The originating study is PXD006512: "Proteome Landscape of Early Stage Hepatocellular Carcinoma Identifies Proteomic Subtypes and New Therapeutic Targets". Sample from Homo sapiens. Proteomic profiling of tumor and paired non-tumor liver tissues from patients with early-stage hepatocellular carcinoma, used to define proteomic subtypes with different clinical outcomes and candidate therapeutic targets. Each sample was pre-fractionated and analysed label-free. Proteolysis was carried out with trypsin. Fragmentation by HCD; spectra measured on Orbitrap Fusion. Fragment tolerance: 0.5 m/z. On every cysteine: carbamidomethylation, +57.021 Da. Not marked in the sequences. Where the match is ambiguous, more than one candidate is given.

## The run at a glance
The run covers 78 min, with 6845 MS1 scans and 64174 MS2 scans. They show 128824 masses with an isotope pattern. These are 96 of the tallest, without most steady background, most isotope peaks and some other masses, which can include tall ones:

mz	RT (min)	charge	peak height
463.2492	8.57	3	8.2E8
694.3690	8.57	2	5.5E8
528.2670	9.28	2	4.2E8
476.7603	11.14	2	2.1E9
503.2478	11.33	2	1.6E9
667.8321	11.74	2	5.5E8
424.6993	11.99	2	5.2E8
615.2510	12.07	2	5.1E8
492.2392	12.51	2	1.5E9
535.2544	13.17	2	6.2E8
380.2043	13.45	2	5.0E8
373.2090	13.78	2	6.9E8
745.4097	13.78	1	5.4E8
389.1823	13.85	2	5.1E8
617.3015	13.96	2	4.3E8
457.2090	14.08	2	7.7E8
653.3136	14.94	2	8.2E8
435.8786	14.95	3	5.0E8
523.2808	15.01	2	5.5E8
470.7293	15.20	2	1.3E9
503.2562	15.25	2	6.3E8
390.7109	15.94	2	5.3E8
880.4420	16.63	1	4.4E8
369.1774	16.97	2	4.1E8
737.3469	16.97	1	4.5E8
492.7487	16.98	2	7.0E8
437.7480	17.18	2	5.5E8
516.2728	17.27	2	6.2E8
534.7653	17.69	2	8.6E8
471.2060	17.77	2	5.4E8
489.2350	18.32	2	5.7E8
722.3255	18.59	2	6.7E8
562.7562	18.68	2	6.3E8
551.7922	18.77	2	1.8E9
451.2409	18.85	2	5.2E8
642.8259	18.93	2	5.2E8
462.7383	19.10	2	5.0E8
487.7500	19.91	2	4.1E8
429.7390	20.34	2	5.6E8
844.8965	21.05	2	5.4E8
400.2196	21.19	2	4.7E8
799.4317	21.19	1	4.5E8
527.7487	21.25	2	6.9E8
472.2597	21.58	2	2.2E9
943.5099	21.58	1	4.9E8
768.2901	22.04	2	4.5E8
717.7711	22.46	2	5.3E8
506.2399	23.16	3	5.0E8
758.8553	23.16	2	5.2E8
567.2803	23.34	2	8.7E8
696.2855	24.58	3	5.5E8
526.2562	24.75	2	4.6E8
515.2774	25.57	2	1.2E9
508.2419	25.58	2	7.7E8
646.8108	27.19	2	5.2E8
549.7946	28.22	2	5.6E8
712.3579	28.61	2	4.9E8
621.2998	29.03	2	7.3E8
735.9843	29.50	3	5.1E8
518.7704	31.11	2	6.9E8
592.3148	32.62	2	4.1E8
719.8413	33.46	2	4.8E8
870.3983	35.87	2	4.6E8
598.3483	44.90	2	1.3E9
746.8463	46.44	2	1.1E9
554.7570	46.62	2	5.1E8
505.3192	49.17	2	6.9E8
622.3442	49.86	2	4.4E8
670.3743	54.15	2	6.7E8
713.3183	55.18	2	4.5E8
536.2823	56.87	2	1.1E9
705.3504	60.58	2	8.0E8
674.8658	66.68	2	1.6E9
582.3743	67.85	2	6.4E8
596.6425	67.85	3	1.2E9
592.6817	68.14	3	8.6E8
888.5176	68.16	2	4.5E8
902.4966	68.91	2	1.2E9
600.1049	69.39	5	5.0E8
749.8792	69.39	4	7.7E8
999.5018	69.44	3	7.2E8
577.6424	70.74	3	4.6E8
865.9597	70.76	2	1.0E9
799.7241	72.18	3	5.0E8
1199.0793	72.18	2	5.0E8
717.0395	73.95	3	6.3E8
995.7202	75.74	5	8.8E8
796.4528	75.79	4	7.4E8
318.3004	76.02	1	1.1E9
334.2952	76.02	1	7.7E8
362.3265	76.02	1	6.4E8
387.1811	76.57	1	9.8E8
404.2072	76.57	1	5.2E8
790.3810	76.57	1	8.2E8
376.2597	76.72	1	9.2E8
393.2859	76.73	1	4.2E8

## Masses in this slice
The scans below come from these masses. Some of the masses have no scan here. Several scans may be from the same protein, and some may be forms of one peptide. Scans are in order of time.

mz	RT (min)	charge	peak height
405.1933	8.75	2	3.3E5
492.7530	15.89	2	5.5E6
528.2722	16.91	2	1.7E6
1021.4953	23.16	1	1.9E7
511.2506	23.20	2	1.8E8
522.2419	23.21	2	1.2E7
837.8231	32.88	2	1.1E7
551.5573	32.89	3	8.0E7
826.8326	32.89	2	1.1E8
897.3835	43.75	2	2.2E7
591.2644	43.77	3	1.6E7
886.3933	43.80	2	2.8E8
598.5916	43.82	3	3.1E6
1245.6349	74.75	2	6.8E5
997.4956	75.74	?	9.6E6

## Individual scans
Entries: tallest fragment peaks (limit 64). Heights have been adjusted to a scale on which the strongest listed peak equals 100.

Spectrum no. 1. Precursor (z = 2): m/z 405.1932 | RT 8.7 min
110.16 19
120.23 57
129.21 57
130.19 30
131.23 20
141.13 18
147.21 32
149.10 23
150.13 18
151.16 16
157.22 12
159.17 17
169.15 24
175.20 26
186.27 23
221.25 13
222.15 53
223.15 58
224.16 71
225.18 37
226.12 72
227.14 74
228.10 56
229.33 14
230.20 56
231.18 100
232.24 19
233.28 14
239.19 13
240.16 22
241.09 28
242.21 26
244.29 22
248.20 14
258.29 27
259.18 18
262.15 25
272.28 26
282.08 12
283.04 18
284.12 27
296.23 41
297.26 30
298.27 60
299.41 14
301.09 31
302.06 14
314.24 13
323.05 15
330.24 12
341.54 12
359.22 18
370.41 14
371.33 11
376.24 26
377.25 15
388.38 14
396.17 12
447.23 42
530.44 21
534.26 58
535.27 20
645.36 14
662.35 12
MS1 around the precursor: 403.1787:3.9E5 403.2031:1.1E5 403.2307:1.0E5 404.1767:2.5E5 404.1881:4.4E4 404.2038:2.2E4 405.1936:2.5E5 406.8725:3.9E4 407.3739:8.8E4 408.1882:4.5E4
Peak identities: y4²⁺ 224.16, y5 534.26, imm F 120.23, y1-H2O 129.21, y4 447.23, y1 147.21, b2-H2O 258.29, y3 376.24, y2 262.15, y5+i 535.27, y3-NH3 359.22, a2 248.20, b6-H2O 645.36, parent-H2O²⁺ 396.17
Match: QFSANDK
Est. probability: 0.95
Source protein: Phosphoglucomutase-1 (PGM1, P36871)

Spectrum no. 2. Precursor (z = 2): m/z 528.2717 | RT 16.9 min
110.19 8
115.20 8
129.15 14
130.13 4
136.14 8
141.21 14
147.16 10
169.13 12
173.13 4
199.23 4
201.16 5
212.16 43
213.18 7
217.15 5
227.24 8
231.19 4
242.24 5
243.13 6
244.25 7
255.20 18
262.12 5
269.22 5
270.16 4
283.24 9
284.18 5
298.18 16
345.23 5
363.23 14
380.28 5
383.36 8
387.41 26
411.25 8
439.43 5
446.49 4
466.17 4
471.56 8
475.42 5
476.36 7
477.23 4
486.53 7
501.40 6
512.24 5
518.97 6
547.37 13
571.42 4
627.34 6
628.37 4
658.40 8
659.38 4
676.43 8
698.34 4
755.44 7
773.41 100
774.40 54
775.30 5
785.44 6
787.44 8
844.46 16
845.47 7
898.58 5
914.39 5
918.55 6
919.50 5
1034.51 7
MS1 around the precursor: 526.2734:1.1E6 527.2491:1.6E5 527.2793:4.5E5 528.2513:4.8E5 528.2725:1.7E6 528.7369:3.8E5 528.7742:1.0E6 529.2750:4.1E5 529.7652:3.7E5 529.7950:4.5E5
Peak identities: y7 773.41, y7+i 774.40, b3 212.16, y7²⁺ 387.41, a4 255.20, y8 844.46, y1-H2O 129.15, y3 363.23, y5 547.37, y1 147.16, b4 283.24, b2 115.20, y6-H2O 658.40, y6 676.43, y7-H2O 755.44, y8+i 845.47, y4 476.36, y2-H2O 244.25, b5 380.28, y2 262.12, y3-H2O 345.23
Match: GGPAPEAITDK
Est. probability: 0.99
Source protein: Phosphoglucomutase-1 (PGM1, P36871)

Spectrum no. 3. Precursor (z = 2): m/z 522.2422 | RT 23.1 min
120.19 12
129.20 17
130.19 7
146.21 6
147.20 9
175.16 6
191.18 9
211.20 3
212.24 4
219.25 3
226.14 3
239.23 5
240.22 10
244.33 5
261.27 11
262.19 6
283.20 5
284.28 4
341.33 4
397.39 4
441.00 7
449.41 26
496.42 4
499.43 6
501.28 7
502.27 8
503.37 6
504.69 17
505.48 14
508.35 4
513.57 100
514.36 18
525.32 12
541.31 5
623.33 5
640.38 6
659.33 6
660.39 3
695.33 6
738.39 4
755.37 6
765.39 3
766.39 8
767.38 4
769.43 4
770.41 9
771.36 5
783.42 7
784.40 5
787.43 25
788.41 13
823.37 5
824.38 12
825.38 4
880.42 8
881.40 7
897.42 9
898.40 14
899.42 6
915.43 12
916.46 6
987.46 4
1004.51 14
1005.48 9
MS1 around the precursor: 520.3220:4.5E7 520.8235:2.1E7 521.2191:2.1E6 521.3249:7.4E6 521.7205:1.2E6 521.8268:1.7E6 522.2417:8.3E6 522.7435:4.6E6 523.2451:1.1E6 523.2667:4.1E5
Peak identities: parent-H2O²⁺ 513.57, y7-H2O²⁺ 449.41, y6 787.43, y1-H2O 129.20, y7-NH3 898.40, y6+i 788.41, imm F 120.19, y7 915.43, y2 261.27, b2-NH3 240.22, y6-NH3 770.41, y1 147.20, b7 897.42, b6-NH3 766.39, b7-NH3 880.42, b6 783.42, y7+i 916.46, y7-NH3+i 899.42, y5 640.38, a6 755.37, b4 541.31, y6-NH3+i 771.36, b2-H2O 239.23, y5-NH3 623.33, b6-NH3+i 767.38, y6-H2O 769.43, b6-H2O 765.39
Match: QQFDLENK and a sodium ion in place of a proton (+21.982 Da), position not fixed by the fragments
Est. probability: 0.90
Source protein: Phosphoglucomutase-1 (PGM1, P36871)

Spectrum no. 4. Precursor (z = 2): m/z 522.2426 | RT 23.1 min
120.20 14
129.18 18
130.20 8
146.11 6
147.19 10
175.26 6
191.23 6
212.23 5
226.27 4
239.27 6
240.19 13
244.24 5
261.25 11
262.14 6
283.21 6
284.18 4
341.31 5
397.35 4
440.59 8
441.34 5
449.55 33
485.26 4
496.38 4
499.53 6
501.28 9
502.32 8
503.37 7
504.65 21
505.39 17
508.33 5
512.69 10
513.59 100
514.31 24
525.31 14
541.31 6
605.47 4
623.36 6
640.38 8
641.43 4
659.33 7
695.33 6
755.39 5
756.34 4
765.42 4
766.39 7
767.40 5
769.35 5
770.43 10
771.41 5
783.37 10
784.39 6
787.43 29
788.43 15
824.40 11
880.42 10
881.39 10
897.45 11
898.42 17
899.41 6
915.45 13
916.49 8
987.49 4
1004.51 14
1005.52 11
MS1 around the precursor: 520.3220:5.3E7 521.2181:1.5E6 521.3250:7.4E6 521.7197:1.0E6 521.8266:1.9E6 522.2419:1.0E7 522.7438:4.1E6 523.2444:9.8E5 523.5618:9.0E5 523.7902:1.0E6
Same precursor as scan 3 and at about the same time. A modification may sit on another residue here, which would move the fragments between the two sites. The peaks in common include that scan's b6, b7, y1, y2, y5, y6 and y7.
Peak identities: parent-H2O²⁺ 513.59, y7-H2O²⁺ 449.55, y6 787.43, y1-H2O 129.18, y7-NH3 898.42, y6+i 788.43, y4 525.31, imm F 120.20, y7 915.45, b2-NH3 240.19, b7 897.45, y2 261.25, y6-NH3 770.43, y1 147.19, b6 783.37, b7-NH3 880.42, b4-H2O 501.28, y5 640.38, y7+i 916.49, b6-NH3 766.39, y7-NH3+i 899.41, y5-NH3 623.36, b2-H2O 239.27, b6+i 784.39, y6-NH3+i 771.41, y4-NH3 508.33, y6-H2O 769.35, a6 755.39, y2-NH3 244.24, b6-NH3+i 767.40, y5+i 641.43, b6-H2O 765.42
Match: QQFDLENK with a sodium ion in place of a proton (+21.982 Da) (unlocalised)
Est. probability: 0.90
Source protein: Phosphoglucomutase-1 (PGM1, P36871)

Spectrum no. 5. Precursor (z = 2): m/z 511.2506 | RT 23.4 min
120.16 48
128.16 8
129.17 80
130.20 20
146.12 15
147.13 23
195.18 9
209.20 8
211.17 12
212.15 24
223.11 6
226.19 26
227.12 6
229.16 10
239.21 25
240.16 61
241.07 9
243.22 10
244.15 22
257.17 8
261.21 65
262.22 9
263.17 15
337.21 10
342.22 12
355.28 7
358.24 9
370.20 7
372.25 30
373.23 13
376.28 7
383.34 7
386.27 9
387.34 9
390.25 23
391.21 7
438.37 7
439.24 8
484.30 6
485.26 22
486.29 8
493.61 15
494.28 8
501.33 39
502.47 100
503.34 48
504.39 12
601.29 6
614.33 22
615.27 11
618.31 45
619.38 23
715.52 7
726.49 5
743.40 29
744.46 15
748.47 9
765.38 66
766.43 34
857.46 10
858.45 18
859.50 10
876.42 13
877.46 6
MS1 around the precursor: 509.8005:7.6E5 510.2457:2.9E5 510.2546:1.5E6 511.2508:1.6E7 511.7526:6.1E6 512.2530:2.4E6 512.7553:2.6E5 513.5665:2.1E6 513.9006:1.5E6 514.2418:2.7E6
Compared with scan 3, the neutral mass is about 21.98 Da lighter. Shared peaks include that scan's y1 and y2. Moved by the same mass: that scan's y5 to 618.31, y6 to 765.38.
Peak identities: parent-H2O²⁺ 502.47, y1-H2O 129.17, y6 765.38, y2 261.21, b2-NH3 240.16, imm F 120.16, y4 503.34, y5 618.31, b4-H2O 501.33, y6+i 766.43, y3-H2O 372.25, b6-H2O 743.40, b2-H2O 239.21, y1 147.13, y5+i 619.38, y3 390.25, b5-H2O 614.33, y2-NH3 244.15, y4-H2O 485.26, b7-NH3 858.45, b6-H2O+i 744.46, y7-NH3 876.42, y4+i 504.39, b7-H2O 857.46, y2-H2O 243.22, a2 229.16, b7-NH3+i 859.50, b3-H2O 386.27, b2 257.17, y6²⁺ 383.34, a3 376.28, y3+i 391.21, y7-NH3+i 877.46, y5-NH3 601.29
Match: QQFDLENK
Est. probability: 0.99
Source protein: Phosphoglucomutase-1 (PGM1, P36871)

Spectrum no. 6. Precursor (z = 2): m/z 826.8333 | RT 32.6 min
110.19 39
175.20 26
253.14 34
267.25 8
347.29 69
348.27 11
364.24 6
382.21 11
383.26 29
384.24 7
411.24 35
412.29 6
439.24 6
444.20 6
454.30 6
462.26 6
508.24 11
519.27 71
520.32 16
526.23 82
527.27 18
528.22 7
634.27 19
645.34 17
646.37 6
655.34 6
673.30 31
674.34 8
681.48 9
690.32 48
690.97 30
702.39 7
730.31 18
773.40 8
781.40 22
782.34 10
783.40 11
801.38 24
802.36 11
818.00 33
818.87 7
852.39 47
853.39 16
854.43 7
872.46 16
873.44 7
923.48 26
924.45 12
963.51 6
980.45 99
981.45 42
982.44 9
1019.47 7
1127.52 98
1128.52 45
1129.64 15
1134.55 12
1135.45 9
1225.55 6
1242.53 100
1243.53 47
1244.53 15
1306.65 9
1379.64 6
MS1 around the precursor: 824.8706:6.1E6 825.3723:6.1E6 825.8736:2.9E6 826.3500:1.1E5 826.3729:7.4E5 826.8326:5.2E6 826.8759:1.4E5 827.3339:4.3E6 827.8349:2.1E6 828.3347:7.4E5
Peak identities: y12 1242.53, y10 980.45, y11 1127.52, b5 526.23, y5 519.27, y3 347.29, y13²⁺ 690.32, y12+i 1243.53, y8 852.39, y11+i 1128.52, y10+i 981.45, imm H 110.19, b4 411.24, parent-H2O²⁺ 818.00, b6 673.30, a4 383.26, y9 923.48, y1 175.20, b8 801.38, y7 781.40, y6 634.27, b7 730.31, b5+i 527.27, a6 645.34, y5+i 520.32, b9 872.46, y8+i 853.39, b11 1134.55, y9+i 924.45, b8-H2O or y15²⁺ 783.40, b5-H2O 508.24, b8+i 802.36, y7+i 782.34, b13 1306.65, b11+i 1135.45, y13-H2O²⁺ 681.48, b6+i 674.34, a8 773.40, b10 1019.47, b9+i 873.44, a7 702.39, y4 462.26, y12-NH3 1225.55, y13 1379.64, b6-H2O 655.34, y10-NH3 963.51, b4+i 412.29, y4-H2O 444.20
Match: SGEHDFGAAFDGDGDR
Est. probability: 0.99
Source protein: Phosphoglucomutase-1 (PGM1, P36871)

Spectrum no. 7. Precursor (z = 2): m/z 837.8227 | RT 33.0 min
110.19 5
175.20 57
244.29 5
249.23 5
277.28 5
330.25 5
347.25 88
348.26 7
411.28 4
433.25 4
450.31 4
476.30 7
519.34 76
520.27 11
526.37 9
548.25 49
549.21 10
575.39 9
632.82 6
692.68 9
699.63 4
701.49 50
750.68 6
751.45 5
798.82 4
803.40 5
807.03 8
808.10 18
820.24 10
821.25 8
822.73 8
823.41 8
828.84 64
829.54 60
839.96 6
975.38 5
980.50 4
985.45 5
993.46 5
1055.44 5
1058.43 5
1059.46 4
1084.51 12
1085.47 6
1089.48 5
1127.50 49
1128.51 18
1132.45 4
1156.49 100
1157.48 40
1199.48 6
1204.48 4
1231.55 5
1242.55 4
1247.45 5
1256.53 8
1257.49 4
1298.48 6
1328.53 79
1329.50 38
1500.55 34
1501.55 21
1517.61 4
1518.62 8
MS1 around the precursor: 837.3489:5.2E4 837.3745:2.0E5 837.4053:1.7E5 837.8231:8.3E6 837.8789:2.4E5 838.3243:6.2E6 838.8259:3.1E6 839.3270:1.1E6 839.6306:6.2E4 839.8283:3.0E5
Peak identities: b11 1156.49, y3 347.25, b13 1328.53, y5 519.34, parent-H2O²⁺ 828.84, y1 175.20, b5 548.25, y11 1127.50, b11+i 1157.48, b13+i 1329.50, b15 1500.55, b15+i 1501.55, y11+i 1128.51, b5+i 549.21, b8 823.41, imm H 110.19, y3-NH3 330.25, y12 1242.55, b4 433.25, y10 980.50
Match: SGEHDFGAAFDGDGDR and a sodium ion in place of a proton (+21.982 Da), position not fixed by the fragments
Est. probability: 0.40
Source protein: Phosphoglucomutase-1 (PGM1, P36871), if the peptide is right

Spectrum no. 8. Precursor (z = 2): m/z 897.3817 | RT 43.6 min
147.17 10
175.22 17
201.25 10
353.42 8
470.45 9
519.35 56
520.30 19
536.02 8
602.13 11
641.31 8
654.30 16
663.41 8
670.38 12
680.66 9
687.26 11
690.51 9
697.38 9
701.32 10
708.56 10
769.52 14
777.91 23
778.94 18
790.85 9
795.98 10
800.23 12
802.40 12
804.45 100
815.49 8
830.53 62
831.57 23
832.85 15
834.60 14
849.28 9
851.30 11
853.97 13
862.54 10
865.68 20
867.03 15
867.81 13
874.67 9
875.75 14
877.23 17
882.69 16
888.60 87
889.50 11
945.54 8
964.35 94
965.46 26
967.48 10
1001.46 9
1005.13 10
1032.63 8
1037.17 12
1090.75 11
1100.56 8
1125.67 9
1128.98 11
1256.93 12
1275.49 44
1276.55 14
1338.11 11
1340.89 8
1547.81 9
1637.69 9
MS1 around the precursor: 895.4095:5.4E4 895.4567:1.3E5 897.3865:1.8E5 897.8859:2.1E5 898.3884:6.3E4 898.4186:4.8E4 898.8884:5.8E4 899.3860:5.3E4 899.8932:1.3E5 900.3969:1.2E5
Peak identities: b8 964.35, parent-H2O²⁺ 888.60, y8 830.53, y5 519.35, b11 1275.49, b8+i 965.46, y8+i 831.57, y5+i 520.30, y1 175.22, b11+i 1276.55, b7 849.28, y10 1032.63, y9 945.54
Match: ADNFEYSDPVDGSISR with a sodium ion in place of a proton (+21.982 Da) (unlocalised)
Est. probability: 0.35
Source protein: Phosphoglucomutase-1 (PGM1, P36871), if the peptide is right

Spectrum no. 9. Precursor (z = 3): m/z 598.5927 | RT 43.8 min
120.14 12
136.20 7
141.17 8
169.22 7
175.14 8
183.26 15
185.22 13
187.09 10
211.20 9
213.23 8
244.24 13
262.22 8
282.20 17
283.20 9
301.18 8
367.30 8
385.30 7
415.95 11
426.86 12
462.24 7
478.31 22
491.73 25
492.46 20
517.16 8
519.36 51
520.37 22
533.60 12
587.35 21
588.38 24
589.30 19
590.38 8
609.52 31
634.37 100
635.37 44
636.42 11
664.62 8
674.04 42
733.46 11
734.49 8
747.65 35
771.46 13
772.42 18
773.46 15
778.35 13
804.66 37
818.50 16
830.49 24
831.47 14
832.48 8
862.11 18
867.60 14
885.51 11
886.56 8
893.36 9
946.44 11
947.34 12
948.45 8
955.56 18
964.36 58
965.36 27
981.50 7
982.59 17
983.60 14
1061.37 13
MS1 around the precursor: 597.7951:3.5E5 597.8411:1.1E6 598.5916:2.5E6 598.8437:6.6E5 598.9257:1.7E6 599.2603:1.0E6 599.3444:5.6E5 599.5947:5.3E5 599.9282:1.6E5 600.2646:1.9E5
Peak identities: y6 634.37, b8 964.36, y5 519.36, y6+i 635.37, y12²⁺ 674.04, y14²⁺ 804.66, y13²⁺ 747.65, y11²⁺ 609.52, b8+i 965.36, y8 830.49, y5+i 520.37, y15²⁺ 862.11, y8+i 831.47, b9 1061.37, y2-H2O 244.24, imm F 120.14, y7 733.46, y8²⁺ 415.95, b2 187.09, b3 301.18, y1 175.14, y7²⁺ 367.30, y2 262.22, y4 462.24, b2-H2O 169.22, imm Y 136.20
Match: ADNFEYSDPVDGSISR, carrying a sodium ion in place of a proton (+21.982 Da) at an undetermined site
Est. probability: 0.90
Source protein: Phosphoglucomutase-1 (PGM1, P36871)

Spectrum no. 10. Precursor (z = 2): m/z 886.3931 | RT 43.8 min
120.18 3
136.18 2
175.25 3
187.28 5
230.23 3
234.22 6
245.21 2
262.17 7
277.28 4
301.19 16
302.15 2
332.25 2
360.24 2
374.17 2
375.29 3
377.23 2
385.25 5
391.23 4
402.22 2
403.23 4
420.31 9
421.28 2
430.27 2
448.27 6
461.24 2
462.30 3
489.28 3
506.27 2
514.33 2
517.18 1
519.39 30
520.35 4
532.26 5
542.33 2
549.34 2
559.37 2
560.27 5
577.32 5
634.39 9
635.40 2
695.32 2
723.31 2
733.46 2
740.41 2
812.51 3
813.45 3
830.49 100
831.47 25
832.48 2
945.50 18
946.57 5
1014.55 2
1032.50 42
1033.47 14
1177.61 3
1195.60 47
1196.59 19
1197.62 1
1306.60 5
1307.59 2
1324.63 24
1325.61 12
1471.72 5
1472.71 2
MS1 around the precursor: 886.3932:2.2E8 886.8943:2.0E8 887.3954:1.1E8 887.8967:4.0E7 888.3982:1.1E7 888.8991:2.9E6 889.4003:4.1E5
Compared with scan 9, this peptide measures about 21.98 Da lighter. Shared peaks include scan 9's b3, y1, y2, y4, y5, y6, y7 and y8.
Peak identities: y8 830.49, y11 1195.60, y10 1032.50, y5 519.39, y8+i 831.47, y12 1324.63, y11+i 1196.59, y9 945.50, b3 301.19, y10+i 1033.47, y12+i 1325.61, a4 420.31, y6 634.39, y2 262.17, b4 448.27, b5-NH3 560.27, y9+i 946.57, b5 577.32, y13 1471.72, y12-H2O 1306.60, y5+i 520.35, y8-H2O 812.51, imm F 120.18, y1 175.25, y11-H2O 1177.61, y4 462.30, y3 375.29, b6-NH3 723.31, y13+i 1472.71, y6+i 635.40, y7 733.46, y2-NH3 245.21, y10-H2O 1014.55, b4-H2O 430.27, imm Y 136.18, b6 740.41
Match: ADNFEYSDPVDGSISR
Est. probability: 0.99
Source protein: Phosphoglucomutase-1 (PGM1, P36871)

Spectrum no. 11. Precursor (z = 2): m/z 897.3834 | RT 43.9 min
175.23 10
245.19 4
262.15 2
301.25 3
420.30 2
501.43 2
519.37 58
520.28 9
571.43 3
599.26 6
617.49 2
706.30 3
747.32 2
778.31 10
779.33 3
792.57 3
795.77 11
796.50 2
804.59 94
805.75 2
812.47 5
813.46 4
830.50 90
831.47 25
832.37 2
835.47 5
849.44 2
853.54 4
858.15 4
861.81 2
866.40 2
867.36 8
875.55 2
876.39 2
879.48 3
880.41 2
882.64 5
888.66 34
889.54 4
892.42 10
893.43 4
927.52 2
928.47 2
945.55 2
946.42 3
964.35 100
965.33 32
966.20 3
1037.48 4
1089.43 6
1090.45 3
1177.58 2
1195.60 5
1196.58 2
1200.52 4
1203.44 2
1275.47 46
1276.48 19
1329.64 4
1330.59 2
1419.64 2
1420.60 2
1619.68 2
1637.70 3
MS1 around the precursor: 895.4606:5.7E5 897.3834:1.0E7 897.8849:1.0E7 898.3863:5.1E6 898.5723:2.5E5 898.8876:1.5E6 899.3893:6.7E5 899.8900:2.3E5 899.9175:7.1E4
Same neutral mass as scan 9, in a different charge state and at about the same time. A modification may sit on another residue here, which would move the fragments between the two sites. Recurring here: scan 9's b3, b8, y1, y2, y5, y8, y13²⁺ and y14²⁺.
Peak identities: b8 964.35, y14²⁺ 804.59, y8 830.50, y5 519.37, b11 1275.47, parent-H2O²⁺ 888.66, b8+i 965.33, y8+i 831.47, b11+i 1276.48, y14-H2O²⁺ or y14-NH3²⁺ 795.77, y1 175.23, y5+i 520.28, b5 599.26, y11 1195.60, y8-H2O 812.47, y12-NH3 1329.64, y2-NH3 245.19, b8-H2O 946.42, b3 301.25, y5-H2O 501.43, y9-H2O 927.52, y6-NH3 617.49, y13²⁺ 747.32, b13 1419.64, b15 1619.68, y2 262.15, y11-H2O 1177.58, b7 849.44, b13+i 1420.60, y9 945.55, y12-NH3+i 1330.59, y11+i 1196.58
Match: ADNFEYSDPVDGSISR plus a sodium ion in place of a proton (+21.982 Da), site not determined
Est. probability: 0.90
Source protein: Phosphoglucomutase-1 (PGM1, P36871)

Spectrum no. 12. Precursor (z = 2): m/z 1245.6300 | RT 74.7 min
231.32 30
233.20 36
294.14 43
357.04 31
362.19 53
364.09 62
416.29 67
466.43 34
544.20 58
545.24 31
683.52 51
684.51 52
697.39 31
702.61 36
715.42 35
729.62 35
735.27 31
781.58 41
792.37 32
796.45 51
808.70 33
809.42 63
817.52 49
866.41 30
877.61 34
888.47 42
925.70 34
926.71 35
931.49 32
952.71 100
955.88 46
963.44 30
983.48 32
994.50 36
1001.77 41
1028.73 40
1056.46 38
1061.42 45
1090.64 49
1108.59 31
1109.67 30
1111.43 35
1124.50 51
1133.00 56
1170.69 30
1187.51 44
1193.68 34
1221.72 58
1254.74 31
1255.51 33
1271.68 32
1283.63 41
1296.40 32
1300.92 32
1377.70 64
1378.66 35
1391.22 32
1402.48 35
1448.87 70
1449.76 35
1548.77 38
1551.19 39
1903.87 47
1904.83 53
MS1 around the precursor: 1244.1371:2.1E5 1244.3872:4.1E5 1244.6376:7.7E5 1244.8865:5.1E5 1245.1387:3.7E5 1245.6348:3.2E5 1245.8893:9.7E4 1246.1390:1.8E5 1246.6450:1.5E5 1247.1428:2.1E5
Peak identities: b3 364.09, y6 796.45, y5 683.52, y2 294.14, b9-NH3 931.49
Match: TVYVGNLNSQTTTADQLLEFFK via the M+1 peak
Est. probability: 0.30
Competing matches: TVYVGNLNSQTTTADQ[+0.9840]LLEFFK (0.25)
Deamidation and a 13C precursor both add about 1 Da.
Source protein: Isoform 2 of Splicing regulatory glutamine/lysine-rich protein 1 (SREK1, Q8WXA9-2) (or a close relative), if the peptide is right

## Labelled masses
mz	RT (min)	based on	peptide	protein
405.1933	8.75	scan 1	QFSANDK	PGM1
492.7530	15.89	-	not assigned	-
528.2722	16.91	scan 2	GGPAPEAITDK	PGM1
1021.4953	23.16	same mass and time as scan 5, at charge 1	QQFDLENK	PGM1
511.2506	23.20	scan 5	QQFDLENK	PGM1
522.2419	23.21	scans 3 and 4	QQFDLENK with a sodium ion in place of a proton (+21.982 Da); the site is not settled	PGM1
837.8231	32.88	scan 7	SGEHDFGAAFDGDGDR plus a sodium ion in place of a proton (+21.982 Da), site not determined (only a guess)	PGM1, if the peptide is right
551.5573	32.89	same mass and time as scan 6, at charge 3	SGEHDFGAAFDGDGDR	PGM1
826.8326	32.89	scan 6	SGEHDFGAAFDGDGDR	PGM1
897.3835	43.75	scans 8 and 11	ADNFEYSDPVDGSISR with a sodium ion in place of a proton (+21.982 Da) (unlocalised)	PGM1
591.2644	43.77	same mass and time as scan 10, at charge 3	ADNFEYSDPVDGSISR	PGM1
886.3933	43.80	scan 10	ADNFEYSDPVDGSISR	PGM1
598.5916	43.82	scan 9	ADNFEYSDPVDGSISR with a sodium ion in place of a proton (+21.982 Da); the site is not settled	PGM1
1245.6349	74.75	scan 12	TVYVGNLNSQTTTADQLLEFFK via the M+1 peak (only a guess)	SREK1 (or a close relative), if the peptide is right
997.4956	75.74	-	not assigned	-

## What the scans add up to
- Scans 1, 2, 3, 4, 5, 6, 9, 10 and 11: 5 peptides of Phosphoglucomutase-1 (PGM1, P36871). These scans cover residues 136-146, 173-180, 278-293, 458-464 and 471-486 of its 562 residues. Scans 7 and 8 may belong here too.